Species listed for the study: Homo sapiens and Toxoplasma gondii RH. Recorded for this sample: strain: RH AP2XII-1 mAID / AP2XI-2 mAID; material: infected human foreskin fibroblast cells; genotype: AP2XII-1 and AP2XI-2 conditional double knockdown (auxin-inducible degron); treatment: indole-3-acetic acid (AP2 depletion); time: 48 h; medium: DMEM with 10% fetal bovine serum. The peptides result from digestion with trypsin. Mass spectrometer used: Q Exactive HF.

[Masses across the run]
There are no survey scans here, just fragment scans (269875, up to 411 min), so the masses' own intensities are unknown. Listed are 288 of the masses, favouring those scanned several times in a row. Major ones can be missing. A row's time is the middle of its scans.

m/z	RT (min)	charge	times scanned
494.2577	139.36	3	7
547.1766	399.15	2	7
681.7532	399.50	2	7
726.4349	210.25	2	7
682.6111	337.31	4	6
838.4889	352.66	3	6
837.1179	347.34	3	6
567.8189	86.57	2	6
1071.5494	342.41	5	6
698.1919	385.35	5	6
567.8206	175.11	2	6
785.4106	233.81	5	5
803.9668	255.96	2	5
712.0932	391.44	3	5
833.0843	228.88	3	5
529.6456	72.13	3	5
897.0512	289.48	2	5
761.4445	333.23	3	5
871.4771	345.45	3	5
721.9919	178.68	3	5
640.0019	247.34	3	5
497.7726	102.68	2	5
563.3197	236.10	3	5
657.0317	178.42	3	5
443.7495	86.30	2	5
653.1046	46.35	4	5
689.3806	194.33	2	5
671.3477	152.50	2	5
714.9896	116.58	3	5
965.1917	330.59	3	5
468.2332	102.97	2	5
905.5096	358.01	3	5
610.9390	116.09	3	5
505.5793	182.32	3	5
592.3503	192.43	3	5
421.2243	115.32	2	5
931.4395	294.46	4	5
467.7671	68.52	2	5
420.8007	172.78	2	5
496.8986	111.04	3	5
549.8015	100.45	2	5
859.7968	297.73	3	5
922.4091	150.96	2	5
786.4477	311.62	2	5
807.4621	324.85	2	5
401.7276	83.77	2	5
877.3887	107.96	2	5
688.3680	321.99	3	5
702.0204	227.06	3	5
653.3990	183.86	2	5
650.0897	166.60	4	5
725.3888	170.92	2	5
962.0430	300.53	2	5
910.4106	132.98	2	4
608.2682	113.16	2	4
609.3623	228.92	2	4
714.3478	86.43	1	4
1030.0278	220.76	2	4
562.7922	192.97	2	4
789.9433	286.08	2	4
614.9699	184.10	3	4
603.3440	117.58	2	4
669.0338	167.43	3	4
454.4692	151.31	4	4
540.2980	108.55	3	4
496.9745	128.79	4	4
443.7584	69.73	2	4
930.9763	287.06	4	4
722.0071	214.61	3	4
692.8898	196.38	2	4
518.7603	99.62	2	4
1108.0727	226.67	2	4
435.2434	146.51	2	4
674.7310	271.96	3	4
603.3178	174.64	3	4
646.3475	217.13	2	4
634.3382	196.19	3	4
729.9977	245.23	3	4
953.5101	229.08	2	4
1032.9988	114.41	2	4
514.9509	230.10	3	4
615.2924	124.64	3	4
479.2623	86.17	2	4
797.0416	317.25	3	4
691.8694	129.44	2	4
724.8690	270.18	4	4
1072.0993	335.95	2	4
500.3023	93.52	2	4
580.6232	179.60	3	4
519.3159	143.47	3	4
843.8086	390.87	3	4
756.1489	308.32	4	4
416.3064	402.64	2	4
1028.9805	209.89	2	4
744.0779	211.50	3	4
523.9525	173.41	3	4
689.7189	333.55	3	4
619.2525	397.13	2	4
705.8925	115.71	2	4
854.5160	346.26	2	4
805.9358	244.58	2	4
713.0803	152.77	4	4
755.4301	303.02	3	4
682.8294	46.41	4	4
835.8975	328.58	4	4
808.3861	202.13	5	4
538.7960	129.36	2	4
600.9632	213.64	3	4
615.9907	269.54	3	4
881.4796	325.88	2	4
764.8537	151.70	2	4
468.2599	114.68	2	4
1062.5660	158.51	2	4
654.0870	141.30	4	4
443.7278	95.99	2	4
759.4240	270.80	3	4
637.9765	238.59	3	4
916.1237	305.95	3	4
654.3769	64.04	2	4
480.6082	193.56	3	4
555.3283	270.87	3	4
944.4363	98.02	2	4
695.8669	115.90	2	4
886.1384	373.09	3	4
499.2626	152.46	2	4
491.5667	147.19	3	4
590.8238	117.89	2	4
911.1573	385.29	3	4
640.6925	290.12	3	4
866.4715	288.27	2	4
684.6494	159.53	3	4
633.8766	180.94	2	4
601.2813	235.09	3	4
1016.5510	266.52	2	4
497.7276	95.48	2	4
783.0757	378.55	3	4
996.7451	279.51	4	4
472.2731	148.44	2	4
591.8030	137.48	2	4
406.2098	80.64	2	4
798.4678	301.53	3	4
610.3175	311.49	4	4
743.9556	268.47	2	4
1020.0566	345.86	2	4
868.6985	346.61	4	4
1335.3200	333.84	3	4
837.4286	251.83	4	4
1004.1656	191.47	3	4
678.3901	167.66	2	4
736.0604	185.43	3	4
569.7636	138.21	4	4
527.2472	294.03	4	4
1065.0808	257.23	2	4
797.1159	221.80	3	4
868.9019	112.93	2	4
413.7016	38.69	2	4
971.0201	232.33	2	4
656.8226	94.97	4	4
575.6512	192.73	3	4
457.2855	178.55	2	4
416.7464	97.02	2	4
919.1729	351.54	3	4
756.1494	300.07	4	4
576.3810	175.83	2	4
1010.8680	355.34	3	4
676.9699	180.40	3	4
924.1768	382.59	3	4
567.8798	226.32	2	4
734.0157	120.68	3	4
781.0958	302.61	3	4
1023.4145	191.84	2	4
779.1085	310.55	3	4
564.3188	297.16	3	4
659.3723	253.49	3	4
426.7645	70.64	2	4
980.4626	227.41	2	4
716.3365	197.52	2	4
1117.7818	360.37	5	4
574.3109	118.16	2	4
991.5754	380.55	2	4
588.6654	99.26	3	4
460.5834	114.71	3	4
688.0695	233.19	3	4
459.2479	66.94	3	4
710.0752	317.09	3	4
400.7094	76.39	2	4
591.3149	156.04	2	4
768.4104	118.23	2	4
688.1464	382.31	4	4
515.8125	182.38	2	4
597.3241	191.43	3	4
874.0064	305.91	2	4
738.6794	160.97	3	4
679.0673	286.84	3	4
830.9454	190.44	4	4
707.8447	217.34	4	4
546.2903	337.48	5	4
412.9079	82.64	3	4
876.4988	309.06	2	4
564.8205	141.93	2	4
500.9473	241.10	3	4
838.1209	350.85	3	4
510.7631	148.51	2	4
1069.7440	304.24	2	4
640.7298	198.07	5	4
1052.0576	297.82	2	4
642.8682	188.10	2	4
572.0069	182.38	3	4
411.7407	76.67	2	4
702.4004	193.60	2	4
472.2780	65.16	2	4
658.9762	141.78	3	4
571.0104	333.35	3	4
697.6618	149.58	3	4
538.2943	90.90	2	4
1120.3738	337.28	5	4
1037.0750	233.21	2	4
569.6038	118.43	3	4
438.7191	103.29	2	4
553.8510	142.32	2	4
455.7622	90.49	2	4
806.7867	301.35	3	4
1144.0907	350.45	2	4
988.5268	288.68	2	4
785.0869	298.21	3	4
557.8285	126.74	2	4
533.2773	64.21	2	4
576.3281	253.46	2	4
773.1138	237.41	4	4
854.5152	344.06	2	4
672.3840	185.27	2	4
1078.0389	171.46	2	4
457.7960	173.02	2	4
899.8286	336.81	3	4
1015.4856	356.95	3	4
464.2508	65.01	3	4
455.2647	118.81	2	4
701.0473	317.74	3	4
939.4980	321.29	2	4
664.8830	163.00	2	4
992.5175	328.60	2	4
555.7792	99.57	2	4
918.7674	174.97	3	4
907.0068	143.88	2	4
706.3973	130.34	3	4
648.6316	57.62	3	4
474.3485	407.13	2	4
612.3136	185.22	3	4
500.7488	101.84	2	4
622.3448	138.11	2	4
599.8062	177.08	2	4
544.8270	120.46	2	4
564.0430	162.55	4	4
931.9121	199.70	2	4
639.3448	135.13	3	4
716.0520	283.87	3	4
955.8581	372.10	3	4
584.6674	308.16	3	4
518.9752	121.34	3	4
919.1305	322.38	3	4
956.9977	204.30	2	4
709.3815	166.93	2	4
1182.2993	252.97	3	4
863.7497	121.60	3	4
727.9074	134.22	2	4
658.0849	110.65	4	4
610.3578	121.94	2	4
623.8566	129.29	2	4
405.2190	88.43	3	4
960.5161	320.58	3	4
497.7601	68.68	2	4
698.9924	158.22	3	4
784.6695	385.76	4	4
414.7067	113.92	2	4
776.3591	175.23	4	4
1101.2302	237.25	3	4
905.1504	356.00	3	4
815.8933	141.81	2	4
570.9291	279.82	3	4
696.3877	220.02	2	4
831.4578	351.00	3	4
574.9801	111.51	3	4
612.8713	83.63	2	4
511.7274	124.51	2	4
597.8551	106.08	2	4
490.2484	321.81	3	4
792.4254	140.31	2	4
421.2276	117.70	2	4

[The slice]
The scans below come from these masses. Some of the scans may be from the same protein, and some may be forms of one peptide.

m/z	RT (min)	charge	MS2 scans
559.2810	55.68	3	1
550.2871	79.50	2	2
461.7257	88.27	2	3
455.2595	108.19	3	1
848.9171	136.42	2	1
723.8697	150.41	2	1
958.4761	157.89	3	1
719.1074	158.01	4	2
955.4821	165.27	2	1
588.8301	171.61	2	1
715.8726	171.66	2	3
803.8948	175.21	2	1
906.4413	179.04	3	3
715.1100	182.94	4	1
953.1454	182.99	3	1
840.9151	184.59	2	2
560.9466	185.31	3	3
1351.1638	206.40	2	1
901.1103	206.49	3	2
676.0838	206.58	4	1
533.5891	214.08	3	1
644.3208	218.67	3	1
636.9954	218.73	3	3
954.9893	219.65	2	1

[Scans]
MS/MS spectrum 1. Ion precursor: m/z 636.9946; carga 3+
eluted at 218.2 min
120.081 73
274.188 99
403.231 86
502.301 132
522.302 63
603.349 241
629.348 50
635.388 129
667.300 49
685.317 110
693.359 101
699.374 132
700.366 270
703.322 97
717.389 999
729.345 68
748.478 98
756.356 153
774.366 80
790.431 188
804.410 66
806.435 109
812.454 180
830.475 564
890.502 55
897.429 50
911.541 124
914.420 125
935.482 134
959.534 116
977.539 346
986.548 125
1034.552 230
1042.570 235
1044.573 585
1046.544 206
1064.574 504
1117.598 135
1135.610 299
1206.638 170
Identified fragments: 120.081 (imm. F) | 274.188 (y2) | 403.231 (y3) | 502.301 (y4) | 603.349 (y5) | 685.317 (b8-H2O) | 699.374 (y6-H2O) | 700.366 (y6-NH3) | 703.322 (b8) | 717.389 (y6) | 756.356 (b9-H2O) | 774.366 (b9) | 812.454 (y7-H2O) | 830.475 (y7) | 914.420 (b11-H2O) | 959.534 (y8-H2O) | 977.539 (y8) | 1064.574 (y9) | 1117.598 (y10-H2O) | 1135.610 (y10) | 1206.638 (y11)
What it could be:
* ASETGSGLAASFLNTVEVR 0.99

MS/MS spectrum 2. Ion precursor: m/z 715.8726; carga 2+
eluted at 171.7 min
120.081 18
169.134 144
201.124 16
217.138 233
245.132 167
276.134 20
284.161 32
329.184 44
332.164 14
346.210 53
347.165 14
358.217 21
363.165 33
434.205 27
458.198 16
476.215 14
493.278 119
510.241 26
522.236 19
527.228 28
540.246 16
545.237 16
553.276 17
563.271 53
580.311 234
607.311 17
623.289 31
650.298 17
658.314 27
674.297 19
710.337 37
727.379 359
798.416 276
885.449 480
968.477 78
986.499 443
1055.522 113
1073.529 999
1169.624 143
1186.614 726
Identified fragments: 120.081 (imm. F) | 201.124 (y2-NH3) | 217.138 (a2) | 245.132 (b2) | 276.134 (internal-FQ) | 329.184 (y3-NH3) | 332.164 (internal-MLS) | 346.210 (y3) | 358.217 (b3) | 363.165 (internal-SFQ) | 434.205 (internal-SFQA) | 493.278 (y4) | 580.311 (y5) | 727.379 (y6) | 798.416 (y7) | 885.449 (y8) | 986.499 (y9) | 1055.522 (y10-H2O) | 1073.529 (y10) | 1186.614 (y11)
What it could be:
* LMLSTSAFSFQAK 0.99

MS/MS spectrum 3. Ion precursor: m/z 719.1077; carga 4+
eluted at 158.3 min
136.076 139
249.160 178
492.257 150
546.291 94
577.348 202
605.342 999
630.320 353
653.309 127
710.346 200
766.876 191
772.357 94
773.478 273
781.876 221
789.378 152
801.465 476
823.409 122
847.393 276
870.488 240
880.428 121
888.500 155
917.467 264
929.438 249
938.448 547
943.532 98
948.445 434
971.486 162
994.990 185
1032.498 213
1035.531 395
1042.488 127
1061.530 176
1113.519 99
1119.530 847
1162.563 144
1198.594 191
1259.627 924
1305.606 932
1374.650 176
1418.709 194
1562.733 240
Identified fragments: 136.076 (imm. Y) | 492.257 (b4) | 577.348 (a5) | 605.342 (b5) | 630.320 (y11^2) | 710.346 (y6) | 781.876 (y14^2) | 801.465 (b7) | 847.393 (y7) | 870.488 (b8-H2O) | 888.500 (b8) | 948.445 (y8) | 1035.531 (b9) | 1061.530 (y9) | 1162.563 (y10) | 1198.594 (b10) | 1259.627 (y11) | 1374.650 (y12) | 1562.733 (y14)
What it could be:
* RATYIPVSM(+15.99)YLSTDPTLTHEYEAAK 0.99
Probably mixed in: YLDNLNLWSDKQDEELR/3 at m/z 717.69, with 546.291 (y4) | 789.378 (y6) | 917.467 (y7) | 1032.498 (y8) | 1119.530 (y9) | 1305.606 (y10)

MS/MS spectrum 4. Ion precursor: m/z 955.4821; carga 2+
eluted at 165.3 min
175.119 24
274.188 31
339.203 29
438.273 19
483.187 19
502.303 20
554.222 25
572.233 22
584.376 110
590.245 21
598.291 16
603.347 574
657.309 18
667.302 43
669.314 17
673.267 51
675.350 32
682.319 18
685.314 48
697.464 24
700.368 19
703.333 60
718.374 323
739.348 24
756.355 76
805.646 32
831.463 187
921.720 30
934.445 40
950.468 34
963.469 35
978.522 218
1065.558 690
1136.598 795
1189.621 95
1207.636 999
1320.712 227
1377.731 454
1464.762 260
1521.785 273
Relative to scan 1, this peptide measures about 0.99 Da heavier. Shared peaks include that scan's b8, y2, y4 and y5. Moved by the same mass: that scan's y6 to 718.374, y7 to 831.463, y8 to 978.522, y9 to 1065.558, y10 to 1136.598.
Identified fragments: 175.119 (y1) | 274.188 (y2) | 502.303 (y4) | 572.233 (b7-H2O) | 590.245 (b7) | 603.347 (y5) | 685.314 (b8-H2O) | 700.368 (y6-H2O) | 703.333 (b8) | 718.374 (y6) | 756.355 (b9-H2O) | 831.463 (y7) | 978.522 (y8) | 1065.558 (y9) | 1136.598 (y10) | 1189.621 (y11-H2O) | 1207.636 (y11) | 1320.712 (y12) | 1377.731 (y13) | 1464.762 (y14) | 1521.785 (y15)
What it could be:
* ASETGSGLAASFLN(+0.98)TVEVR 0.99

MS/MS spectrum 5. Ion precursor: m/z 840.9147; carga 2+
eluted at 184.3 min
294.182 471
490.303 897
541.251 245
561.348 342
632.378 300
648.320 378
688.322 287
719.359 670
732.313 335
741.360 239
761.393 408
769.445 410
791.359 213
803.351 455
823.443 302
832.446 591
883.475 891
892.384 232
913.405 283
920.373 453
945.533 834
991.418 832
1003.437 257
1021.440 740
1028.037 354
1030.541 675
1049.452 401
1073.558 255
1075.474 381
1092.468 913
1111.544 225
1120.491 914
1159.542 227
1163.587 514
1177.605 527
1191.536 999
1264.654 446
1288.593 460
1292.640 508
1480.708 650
Identified fragments: 294.182 (y2) | 490.303 (y4) | 561.348 (y5) | 632.378 (y6) | 769.445 (y7) | 883.475 (y8) | 1030.541 (y9) | 1049.452 (b9) | 1120.491 (b10) | 1177.605 (y10) | 1191.536 (b11) | 1288.593 (b12) | 1292.640 (y11) | 1480.708 (y13)
What it could be:
* VTGMDFFNHAAPVFK 0.99

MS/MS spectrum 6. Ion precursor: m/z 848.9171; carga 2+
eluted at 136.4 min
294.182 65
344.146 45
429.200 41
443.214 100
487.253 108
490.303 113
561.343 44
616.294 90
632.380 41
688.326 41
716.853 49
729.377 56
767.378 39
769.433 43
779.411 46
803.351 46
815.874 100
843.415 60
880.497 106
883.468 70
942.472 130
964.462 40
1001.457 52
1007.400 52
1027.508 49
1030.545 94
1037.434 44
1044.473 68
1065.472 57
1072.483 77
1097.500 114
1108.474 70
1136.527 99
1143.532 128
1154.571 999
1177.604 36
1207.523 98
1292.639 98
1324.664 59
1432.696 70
Against scan 5, the neutral mass is about 16.00 Da heavier. The peaks in common include scan 5's y4, y5, y6, y7, y8, y9, y10 and y11. Moved by the same mass: scan 5's b11 to 1207.523.
Identified fragments: 294.182 (y2) | 490.303 (y4) | 561.343 (y5) | 632.380 (y6) | 769.433 (y7) | 883.468 (y8) | 1030.545 (y9) | 1072.483 (b10-CH4SO) | 1177.604 (y10) | 1207.523 (b11) | 1292.639 (y11) | 1432.696 (y13-CH4SO)
What it could be:
* VTGM(+15.99)DFFNHAAPVFK 0.99
Probably mixed in: VDVDIPDVNIEGPDAK/2 at m/z 848.43, with 429.200 (b4) | 487.253 (y5) | 616.294 (y6) | 729.377 (y7) | 843.415 (y8) | 1154.571 (y11)

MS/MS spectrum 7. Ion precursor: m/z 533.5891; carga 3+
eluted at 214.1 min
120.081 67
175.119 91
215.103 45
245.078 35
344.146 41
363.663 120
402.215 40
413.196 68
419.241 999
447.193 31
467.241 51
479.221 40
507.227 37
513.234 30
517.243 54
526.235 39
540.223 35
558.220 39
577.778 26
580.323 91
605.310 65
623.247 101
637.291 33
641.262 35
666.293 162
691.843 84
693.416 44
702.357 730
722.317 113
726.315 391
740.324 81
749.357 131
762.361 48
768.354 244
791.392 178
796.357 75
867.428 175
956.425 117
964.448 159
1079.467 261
Identified fragments: 120.081 (imm. F) | 175.119 (y1) | 215.103 (b2) | 245.078 (internal-DE) | 344.146 (b3) | 363.663 (y6^2) | 402.215 (y3-NH3) | 413.196 (y7^2) | 419.241 (y3) | 558.220 (y4) | 726.315 (y6) | 956.425 (y8)
What it could be:
* VDEVLSMVPADPFR and an aluminium ion in place of three protons (+23.958 Da), position not fixed by the fragments 0.90

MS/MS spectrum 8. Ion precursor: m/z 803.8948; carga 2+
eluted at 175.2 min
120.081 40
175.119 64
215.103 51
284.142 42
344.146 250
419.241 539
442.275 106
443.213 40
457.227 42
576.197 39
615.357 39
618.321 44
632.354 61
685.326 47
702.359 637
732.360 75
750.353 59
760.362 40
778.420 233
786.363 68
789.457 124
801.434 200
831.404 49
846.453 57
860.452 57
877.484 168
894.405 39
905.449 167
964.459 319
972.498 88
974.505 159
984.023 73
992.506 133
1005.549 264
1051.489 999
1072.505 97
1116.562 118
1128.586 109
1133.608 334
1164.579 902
Compared with scan 7, this peptide measures about 8.03 Da heavier. Recurring here: that scan's b2, b3, y1 and y3. Shifted by that mass: that scan's y8 to 964.459.
Identified fragments: 120.081 (imm. F) | 175.119 (y1) | 215.103 (b2) | 344.146 (b3) | 419.241 (y3) | 443.213 (b4) | 685.326 (y6-NH3) | 702.359 (y6) | 801.434 (y7) | 964.459 (y8) | 1051.489 (y9) | 1164.579 (y10)
What it could be:
* VDEVLSM(+31.99)VPADPFR 0.90

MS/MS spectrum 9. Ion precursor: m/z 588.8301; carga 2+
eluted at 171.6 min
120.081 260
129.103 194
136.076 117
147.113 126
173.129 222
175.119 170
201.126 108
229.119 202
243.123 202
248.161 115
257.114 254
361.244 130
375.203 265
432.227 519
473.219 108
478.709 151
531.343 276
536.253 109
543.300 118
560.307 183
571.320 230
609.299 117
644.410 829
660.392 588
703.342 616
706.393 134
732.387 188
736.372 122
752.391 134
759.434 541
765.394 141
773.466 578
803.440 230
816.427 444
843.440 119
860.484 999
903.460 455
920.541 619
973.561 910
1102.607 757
Identified fragments: 120.081 (imm. F) | 129.103 (y1-H2O) | 147.113 (y1) | 229.119 (a2) | 248.161 (y2) | 257.114 (b2) | 361.244 (y3) | 531.343 (y5) | 660.392 (y6) | 703.342 (b6) | 773.466 (y7) | 816.427 (b7) | 920.541 (y8)
What it could be:
* (+26.02)-TEFIEGIITK 0.65

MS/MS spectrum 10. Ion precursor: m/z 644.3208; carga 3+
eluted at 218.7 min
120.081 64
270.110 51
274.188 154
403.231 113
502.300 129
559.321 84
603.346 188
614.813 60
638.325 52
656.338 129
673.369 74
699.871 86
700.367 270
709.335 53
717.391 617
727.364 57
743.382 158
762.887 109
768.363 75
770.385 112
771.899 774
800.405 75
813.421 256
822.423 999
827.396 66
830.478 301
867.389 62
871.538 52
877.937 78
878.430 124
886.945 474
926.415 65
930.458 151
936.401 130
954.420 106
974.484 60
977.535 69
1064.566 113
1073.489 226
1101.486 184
Identified fragments: no ion series assigned
What it could be: no reliable match

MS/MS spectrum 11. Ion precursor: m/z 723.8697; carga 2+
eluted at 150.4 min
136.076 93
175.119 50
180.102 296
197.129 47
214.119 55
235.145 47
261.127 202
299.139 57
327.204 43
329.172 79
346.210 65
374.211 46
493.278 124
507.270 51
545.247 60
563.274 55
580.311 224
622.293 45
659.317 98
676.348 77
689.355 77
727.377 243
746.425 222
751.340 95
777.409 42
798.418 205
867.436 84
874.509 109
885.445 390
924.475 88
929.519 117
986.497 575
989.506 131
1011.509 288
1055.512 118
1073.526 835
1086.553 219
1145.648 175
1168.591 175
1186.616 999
Against scan 2, the neutral mass is about 15.99 Da heavier. Recurring here: scan 2's y4, y5, y6, y7, y8, y9, y10 and y11. Moved by the same mass: that scan's b2 to 261.127, b3 to 374.211.
Identified fragments: 197.129 (b2-CH4SO) | 261.127 (b2) | 346.210 (y3) | 374.211 (b3) | 493.278 (y4) | 580.311 (y5) | 727.377 (y6) | 798.418 (y7) | 867.436 (b8) | 885.445 (y8) | 986.497 (y9) | 1055.512 (y10-H2O) | 1073.526 (y10) | 1168.591 (y11-H2O) | 1186.616 (y11)
What it could be:
* LM(+15.99)LSTSAFSFQAK 0.99

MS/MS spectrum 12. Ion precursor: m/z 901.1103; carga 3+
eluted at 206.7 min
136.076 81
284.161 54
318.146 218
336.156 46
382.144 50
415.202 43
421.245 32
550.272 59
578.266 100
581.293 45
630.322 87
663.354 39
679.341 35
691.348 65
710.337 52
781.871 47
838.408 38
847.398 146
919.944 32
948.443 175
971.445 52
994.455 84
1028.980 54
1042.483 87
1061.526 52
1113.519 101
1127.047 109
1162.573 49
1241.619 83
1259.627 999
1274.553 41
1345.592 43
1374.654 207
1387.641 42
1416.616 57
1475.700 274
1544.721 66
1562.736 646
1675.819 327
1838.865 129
Compared with scan 3, this peptide measures about 172.09 Da lighter. Recurring here: scan 3's y8, y9, y10, y11, y11^2, y12, y14 and y14^2.
Identified fragments: 136.076 (imm. Y) | 284.161 (internal-PVS) | 318.146 (b3-H2O) | 336.156 (b3) | 382.144 (internal-SMY) | 415.202 (internal-PVSM) | 578.266 (internal-PVSMY) | 581.293 (y5) | 630.322 (y11^2) | 679.341 (internal-PTLTHE) | 691.348 (internal-PVSMYL) | 710.337 (y6) | 781.871 (y14^2) | 838.408 (y15^2) | 847.398 (y7) | 919.944 (y16^2) | 948.443 (y8) | 1028.980 (y18^2) | 1061.526 (y9) | 1127.047 (y20^2) | 1162.573 (y10) | 1241.619 (y11-H2O) | 1259.627 (y11) | 1374.654 (y12) | 1475.700 (y13) | 1544.721 (y14-H2O) | 1562.736 (y14) | 1675.819 (y15)
What it could be:
* ATYIPVSMYLSTDPTLTHEYEAAK 0.99

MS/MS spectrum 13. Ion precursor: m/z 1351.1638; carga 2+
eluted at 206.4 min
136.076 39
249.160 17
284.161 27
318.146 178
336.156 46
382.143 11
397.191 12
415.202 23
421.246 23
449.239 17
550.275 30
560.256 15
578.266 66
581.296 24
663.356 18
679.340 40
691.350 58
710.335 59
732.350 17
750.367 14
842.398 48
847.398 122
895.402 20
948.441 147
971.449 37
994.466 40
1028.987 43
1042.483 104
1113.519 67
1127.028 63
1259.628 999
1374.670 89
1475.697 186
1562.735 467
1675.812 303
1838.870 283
The same neutral mass as scan 12, at another charge and at about the same time. Shared peaks include that scan's y8, y11, y12, y13, y14, y15, y18^2 and y20^2.
Identified fragments: 136.076 (imm. Y) | 284.161 (internal-PVS) | 318.146 (b3-H2O) | 336.156 (b3) | 382.143 (internal-SMY) | 415.202 (internal-PVSM) | 421.246 (a4) | 449.239 (b4) | 578.266 (internal-PVSMY) | 581.296 (y5) | 679.340 (internal-PTLTHE) | 691.350 (internal-PVSMYL) | 710.335 (y6) | 847.398 (y7) | 948.441 (y8) | 1028.987 (y18^2) | 1127.028 (y20^2) | 1259.628 (y11) | 1374.670 (y12) | 1475.697 (y13) | 1562.735 (y14) | 1675.812 (y15) | 1838.870 (y16)
What it could be:
* ATYIPVSMYLSTDPTLTHEYEAAK 0.99

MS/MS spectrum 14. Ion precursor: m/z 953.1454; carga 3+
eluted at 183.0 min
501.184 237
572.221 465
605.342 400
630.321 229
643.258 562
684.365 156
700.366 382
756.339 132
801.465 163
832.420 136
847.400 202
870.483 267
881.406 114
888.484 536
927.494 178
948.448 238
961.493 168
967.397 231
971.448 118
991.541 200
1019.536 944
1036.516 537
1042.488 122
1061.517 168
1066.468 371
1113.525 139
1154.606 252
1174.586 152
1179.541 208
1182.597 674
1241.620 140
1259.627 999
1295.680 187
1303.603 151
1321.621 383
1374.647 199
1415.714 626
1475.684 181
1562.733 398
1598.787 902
Compared with scan 3, this peptide measures about 15.99 Da lighter. The peaks in common include that scan's b8, y7, y8, y9, y11, y11^2, y12 and y14. Moved by the same mass: scan 3's b9 to 1019.536, b10 to 1182.597.
Identified fragments: 605.342 (b5) | 630.321 (y11^2) | 801.465 (b7) | 847.400 (y7) | 870.483 (b8-H2O) | 888.484 (b8) | 948.448 (y8) | 991.541 (a9) | 1019.536 (b9) | 1061.517 (y9) | 1154.606 (a10) | 1174.586 (y21-H2O^2) | 1182.597 (b10) | 1241.620 (y11-H2O) | 1259.627 (y11) | 1295.680 (b11) | 1374.647 (y12) | 1475.684 (y13) | 1562.733 (y14) | 1598.787 (b14)
What it could be:
* RATYIPVSMYLSTDPTLTHEYEAAK 0.99

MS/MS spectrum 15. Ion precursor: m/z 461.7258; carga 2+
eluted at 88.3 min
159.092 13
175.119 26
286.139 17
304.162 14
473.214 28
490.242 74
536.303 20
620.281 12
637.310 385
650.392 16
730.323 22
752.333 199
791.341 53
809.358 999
Identified fragments: 159.092 (imm. W) | 175.119 (y1) | 286.139 (b3) | 304.162 (y2) | 473.214 (y3-NH3) | 490.242 (y3) | 620.281 (y4-NH3) | 637.310 (y4) | 730.323 (b6-H2O) | 752.333 (y5) | 791.341 (y6-H2O) | 809.358 (y6)
What it could be:
* IGDFWER 0.99

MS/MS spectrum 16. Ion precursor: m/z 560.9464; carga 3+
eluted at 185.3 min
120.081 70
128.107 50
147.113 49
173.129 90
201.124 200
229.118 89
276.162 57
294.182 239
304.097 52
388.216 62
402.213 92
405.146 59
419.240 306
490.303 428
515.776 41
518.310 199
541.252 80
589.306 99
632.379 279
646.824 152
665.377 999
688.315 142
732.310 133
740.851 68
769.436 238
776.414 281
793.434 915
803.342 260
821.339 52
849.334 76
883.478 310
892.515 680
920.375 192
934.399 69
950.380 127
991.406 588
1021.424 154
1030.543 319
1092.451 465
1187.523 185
The same neutral mass as scan 5, in a different charge state. The peaks in common include scan 5's y2, y4, y6, y7, y8 and y9.
Identified fragments: 120.081 (imm. F) | 147.113 (y1) | 173.129 (a2) | 201.124 (b2) | 294.182 (y2) | 304.097 (internal-GMD) | 405.146 (internal-TGMD) | 490.303 (y4) | 515.776 (y9^2) | 589.306 (y10^2) | 632.379 (y6) | 646.824 (y11^2) | 740.851 (y13^2) | 769.436 (y7) | 883.478 (y8) | 1030.543 (y9)
What it could be:
* VTGMDFFNHAAPVFK 0.99

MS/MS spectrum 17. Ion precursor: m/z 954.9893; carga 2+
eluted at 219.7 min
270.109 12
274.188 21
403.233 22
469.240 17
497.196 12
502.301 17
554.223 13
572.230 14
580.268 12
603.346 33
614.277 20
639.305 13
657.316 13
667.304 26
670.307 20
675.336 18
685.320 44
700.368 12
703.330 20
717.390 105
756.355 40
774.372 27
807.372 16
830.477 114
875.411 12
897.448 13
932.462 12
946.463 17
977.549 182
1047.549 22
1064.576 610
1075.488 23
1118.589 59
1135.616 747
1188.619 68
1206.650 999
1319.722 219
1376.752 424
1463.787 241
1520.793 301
The same neutral mass as scan 1, at another charge. Recurring here: scan 1's y4, y5, y6, y7, y8, y9, y10 and y11.
Identified fragments: 270.109 (b3-H2O) | 274.188 (y2) | 403.233 (y3) | 502.301 (y4) | 572.230 (b7-H2O) | 603.346 (y5) | 675.336 (a8) | 685.320 (b8-H2O) | 700.368 (y6-NH3) | 703.330 (b8) | 717.390 (y6) | 756.355 (b9-H2O) | 774.372 (b9) | 830.477 (y7) | 946.463 (precursor-NH3^2) | 977.549 (y8) | 1047.549 (y9-NH3) | 1064.576 (y9) | 1118.589 (y10-NH3) | 1135.616 (y10) | 1206.650 (y11) | 1319.722 (y12) | 1376.752 (y13) | 1463.787 (y14) | 1520.793 (y15)
What it could be:
* ASETGSGLAASFLNTVEVR 0.99

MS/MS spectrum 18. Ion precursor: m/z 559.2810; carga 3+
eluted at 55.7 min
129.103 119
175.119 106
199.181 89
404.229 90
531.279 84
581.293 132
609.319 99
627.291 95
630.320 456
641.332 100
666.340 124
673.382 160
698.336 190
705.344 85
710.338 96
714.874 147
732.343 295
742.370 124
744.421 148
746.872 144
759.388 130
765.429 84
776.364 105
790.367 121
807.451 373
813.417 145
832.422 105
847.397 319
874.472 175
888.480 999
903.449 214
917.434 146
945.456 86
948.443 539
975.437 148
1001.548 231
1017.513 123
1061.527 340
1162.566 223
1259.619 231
Against scan 12, this peptide measures about 1025.49 Da lighter. Recurring here: scan 12's y5, y6, y7, y8, y9, y10, y11 and y11^2.
Identified fragments: 129.103 (y1-H2O) | 581.293 (y5) | 630.320 (y11^2) | 710.338 (y6) | 847.397 (y7) | 948.443 (y8) | 1061.527 (y9) | 1162.566 (y10) | 1259.619 (y11)
What it could be:
* LSTDPTLTHEYEAAK 0.99

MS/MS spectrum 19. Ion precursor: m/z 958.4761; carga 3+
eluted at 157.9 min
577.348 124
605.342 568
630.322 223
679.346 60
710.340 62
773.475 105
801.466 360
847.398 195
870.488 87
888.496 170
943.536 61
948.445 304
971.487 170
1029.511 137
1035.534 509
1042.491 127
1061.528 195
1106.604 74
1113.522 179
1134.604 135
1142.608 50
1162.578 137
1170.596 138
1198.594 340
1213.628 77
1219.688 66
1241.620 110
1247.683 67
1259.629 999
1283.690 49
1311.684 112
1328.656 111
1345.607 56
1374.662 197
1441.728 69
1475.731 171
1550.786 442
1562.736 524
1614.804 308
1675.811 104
Same neutral mass as scan 3, in a different charge state and at about the same time. Shared peaks include scan 3's y7, y8, y9, y10, y11, y11^2, y12 and y14.
Identified fragments: 577.348 (a5) | 605.342 (b5) | 630.322 (y11^2) | 679.346 (internal-PTLTHE) | 710.340 (y6) | 773.475 (a7) | 801.466 (b7) | 847.398 (y7) | 870.488 (b8-H2O) | 888.496 (b8) | 948.445 (y8) | 1035.534 (b9) | 1061.528 (y9) | 1134.604 (b10-CH4SO) | 1162.578 (y10) | 1170.596 (a10) | 1198.594 (b10) | 1241.620 (y11-H2O) | 1247.683 (b11-CH4SO) | 1259.629 (y11) | 1283.690 (a11) | 1311.684 (b11) | 1374.662 (y12) | 1550.786 (b14-CH4SO) | 1562.736 (y14) | 1614.804 (b14) | 1675.811 (y15)
What it could be:
* RATYIPVSM(+15.99)YLSTDPTLTHEYEAAK 0.99

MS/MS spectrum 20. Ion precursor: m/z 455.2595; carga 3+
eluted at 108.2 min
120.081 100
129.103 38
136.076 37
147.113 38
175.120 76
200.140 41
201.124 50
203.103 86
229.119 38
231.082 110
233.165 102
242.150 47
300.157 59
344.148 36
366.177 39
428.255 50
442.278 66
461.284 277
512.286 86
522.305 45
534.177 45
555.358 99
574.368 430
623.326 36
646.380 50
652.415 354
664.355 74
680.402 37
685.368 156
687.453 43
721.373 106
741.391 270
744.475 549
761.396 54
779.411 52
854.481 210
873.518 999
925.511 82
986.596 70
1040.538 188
Identified fragments: 120.081 (imm. F) | 175.120 (y1) | 203.103 (a2) | 300.157 (internal-IEG) | 428.255 (y7-H2O^2) | 461.284 (y3) | 574.368 (y4) | 687.453 (y5) | 744.475 (y6) | 873.518 (y7) | 986.596 (y8)
What it could be:
* TEFIEGIITK(+57.02)R 0.75

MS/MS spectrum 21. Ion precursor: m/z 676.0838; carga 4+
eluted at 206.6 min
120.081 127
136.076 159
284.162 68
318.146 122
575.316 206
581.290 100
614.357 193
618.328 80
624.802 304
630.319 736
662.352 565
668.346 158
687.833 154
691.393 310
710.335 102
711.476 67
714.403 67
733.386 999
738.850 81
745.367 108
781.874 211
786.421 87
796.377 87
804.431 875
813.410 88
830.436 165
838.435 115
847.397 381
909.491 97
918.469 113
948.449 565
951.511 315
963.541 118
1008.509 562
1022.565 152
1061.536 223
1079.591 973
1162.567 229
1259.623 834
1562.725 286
The same neutral mass as scan 12, in a different charge state and at about the same time. The peaks in common include scan 12's y7, y8, y9, y10, y11, y11^2, y14 and y14^2.
Identified fragments: 136.076 (imm. Y) | 284.162 (internal-PVS) | 318.146 (b3-H2O) | 581.290 (y5) | 630.319 (y11^2) | 687.833 (y12^2) | 710.335 (y6) | 781.874 (y14^2) | 847.397 (y7) | 948.449 (y8) | 1061.536 (y9) | 1162.567 (y10) | 1259.623 (y11) | 1562.725 (y14)
What it could be:
* ATYIPVSMYLSTDPTLTHEYEAAK 0.90

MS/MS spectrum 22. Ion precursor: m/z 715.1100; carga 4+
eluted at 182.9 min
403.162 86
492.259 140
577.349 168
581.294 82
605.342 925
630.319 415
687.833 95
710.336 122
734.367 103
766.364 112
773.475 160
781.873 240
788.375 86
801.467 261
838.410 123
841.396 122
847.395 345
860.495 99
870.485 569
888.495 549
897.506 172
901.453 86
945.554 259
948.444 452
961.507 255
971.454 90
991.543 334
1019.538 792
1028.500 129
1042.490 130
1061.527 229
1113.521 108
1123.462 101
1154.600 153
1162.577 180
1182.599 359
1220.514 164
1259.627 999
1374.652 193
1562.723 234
The same neutral mass as scan 14, at another charge and at about the same time. The peaks in common include that scan's b10, y7, y8, y9, y11, y11^2, y12 and y14.
Identified fragments: 492.259 (b4) | 577.349 (a5) | 581.294 (y5) | 605.342 (b5) | 630.319 (y11^2) | 687.833 (y12^2) | 710.336 (y6) | 781.873 (y14^2) | 801.467 (b7) | 838.410 (y15^2) | 847.395 (y7) | 860.495 (a8) | 870.485 (b8-H2O) | 888.495 (b8) | 948.444 (y8) | 991.543 (a9) | 1019.538 (b9) | 1061.527 (y9) | 1154.600 (a10) | 1162.577 (y10) | 1182.599 (b10) | 1259.627 (y11) | 1374.652 (y12) | 1562.723 (y14)
What it could be:
* RATYIPVSMYLSTDPTLTHEYEAAK 0.99

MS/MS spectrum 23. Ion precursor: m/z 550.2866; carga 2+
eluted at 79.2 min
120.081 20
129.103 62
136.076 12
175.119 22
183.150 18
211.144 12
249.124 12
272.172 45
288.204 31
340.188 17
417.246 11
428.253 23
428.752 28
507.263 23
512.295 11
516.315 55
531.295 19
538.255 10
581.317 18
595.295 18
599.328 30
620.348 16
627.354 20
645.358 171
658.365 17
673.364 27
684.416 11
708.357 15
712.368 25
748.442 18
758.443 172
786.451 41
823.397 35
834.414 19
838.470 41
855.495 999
Identified fragments: 129.103 (y1-H2O) | 183.150 (internal-PL-CO) | 211.144 (internal-PL) | 340.188 (internal-EPL) | 428.253 (y8^2) | 627.354 (y6-H2O) | 645.358 (y6) | 758.443 (y7) | 838.470 (y8-NH3) | 855.495 (y8)
What it could be:
* DEPLKTPDGK 0.45

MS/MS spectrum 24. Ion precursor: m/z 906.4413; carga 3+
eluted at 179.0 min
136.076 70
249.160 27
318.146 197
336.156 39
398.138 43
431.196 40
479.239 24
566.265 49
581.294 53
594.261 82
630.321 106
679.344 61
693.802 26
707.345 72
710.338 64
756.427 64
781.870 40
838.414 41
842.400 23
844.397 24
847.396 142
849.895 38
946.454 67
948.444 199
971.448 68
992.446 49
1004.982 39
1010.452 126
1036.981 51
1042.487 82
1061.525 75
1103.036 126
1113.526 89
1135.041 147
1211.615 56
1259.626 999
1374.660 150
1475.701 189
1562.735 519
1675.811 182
Relative to scan 13, the neutral mass is about 15.99 Da heavier. Shared peaks include scan 13's y6, y7, y8, y11, y12, y13, y14 and y15. Shifted by that mass, divided by the ion's charge: scan 13's y18^2 to 1036.981, y20^2 to 1135.041.
Identified fragments: 136.076 (imm. Y) | 318.146 (b3-H2O) | 336.156 (b3) | 398.138 (internal-SM(+15.99)Y) | 431.196 (internal-PVSM(+15.99)) | 581.294 (y5) | 594.261 (internal-PVSM(+15.99)Y) | 630.321 (y11^2) | 679.344 (internal-PTLTHE) | 707.345 (internal-PVSM(+15.99)YL) | 710.338 (y6) | 781.870 (y14^2) | 838.414 (y15^2) | 847.396 (y7) | 948.444 (y8) | 1004.982 (y18-CH4SO^2) | 1036.981 (y18^2) | 1042.487 (b9) | 1061.525 (y9) | 1103.036 (y20-CH4SO^2) | 1135.041 (y20^2) | 1259.626 (y11) | 1374.660 (y12) | 1475.701 (y13) | 1562.735 (y14) | 1675.811 (y15)
What it could be:
* ATYIPVSM(+15.99)YLSTDPTLTHEYEAAK 0.99

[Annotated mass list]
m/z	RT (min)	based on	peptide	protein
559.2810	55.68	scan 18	LSTDPTLTHEYEAAK	Dense granule protein GRA12 (B9QDT9)
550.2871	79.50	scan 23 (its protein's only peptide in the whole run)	DEPLKTPDGK (only a guess)	ANKRD12, if the peptide is right (rests on one peptide)
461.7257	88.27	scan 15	IGDFWER	Dense granule protein GRA12 (B9QDT9)
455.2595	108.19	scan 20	TEFIEGIITK(+57.02)R (uncertain)	Dense granule protein GRA12 (B9QDT9), if the peptide is right
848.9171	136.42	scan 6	VTGM(+15.99)DFFNHAAPVFK	Dense granule protein GRA12 (B9QDT9)
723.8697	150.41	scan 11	LM(+15.99)LSTSAFSFQAK	Dense granule protein GRA12 (B9QDT9)
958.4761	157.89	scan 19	RATYIPVSM(+15.99)YLSTDPTLTHEYEAAK	Dense granule protein GRA12 (B9QDT9)
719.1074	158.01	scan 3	RATYIPVSM(+15.99)YLSTDPTLTHEYEAAK	Dense granule protein GRA12 (B9QDT9)
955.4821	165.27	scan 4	ASETGSGLAASFLN(+0.98)TVEVR	Dense granule protein GRA12 (B9QDT9)
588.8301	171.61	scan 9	(+26.02)-TEFIEGIITK (uncertain)	Dense granule protein GRA12 (B9QDT9), if the peptide is right
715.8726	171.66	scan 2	LMLSTSAFSFQAK	Dense granule protein GRA12 (B9QDT9)
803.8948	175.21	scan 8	VDEVLSM(+31.99)VPADPFR	Dense granule protein GRA12 (B9QDT9)
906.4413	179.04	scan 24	ATYIPVSM(+15.99)YLSTDPTLTHEYEAAK	Dense granule protein GRA12 (B9QDT9)
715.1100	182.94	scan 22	RATYIPVSMYLSTDPTLTHEYEAAK	Dense granule protein GRA12 (B9QDT9)
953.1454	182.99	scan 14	RATYIPVSMYLSTDPTLTHEYEAAK	Dense granule protein GRA12 (B9QDT9)
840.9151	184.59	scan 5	VTGMDFFNHAAPVFK	Dense granule protein GRA12 (B9QDT9)
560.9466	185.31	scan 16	VTGMDFFNHAAPVFK	Dense granule protein GRA12 (B9QDT9)
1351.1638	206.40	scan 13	ATYIPVSMYLSTDPTLTHEYEAAK	Dense granule protein GRA12 (B9QDT9)
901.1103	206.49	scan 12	ATYIPVSMYLSTDPTLTHEYEAAK	Dense granule protein GRA12 (B9QDT9)
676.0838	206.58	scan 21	ATYIPVSMYLSTDPTLTHEYEAAK	Dense granule protein GRA12 (B9QDT9)
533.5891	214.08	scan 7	VDEVLSMVPADPFR plus an aluminium ion in place of three protons (+23.958 Da), site not determined	Dense granule protein GRA12 (B9QDT9)
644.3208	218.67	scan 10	unknown	-
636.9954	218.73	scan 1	ASETGSGLAASFLNTVEVR	Dense granule protein GRA12 (B9QDT9)
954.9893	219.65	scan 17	ASETGSGLAASFLNTVEVR	Dense granule protein GRA12 (B9QDT9)

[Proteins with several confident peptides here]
- Scans 1, 2, 3, 4, 5, 6, 7, 8, 11, 12, 13, 14, 15, 16, 17, 18, 19, 21, 22 and 24: 8 peptides of Dense granule protein GRA12 (BN1205_082410, B9QDT9, Toxoplasma gondii). These scans cover residues 252-285, 314-347 and 358-382 of its 436 residues. Scans 9 and 20 may belong here too.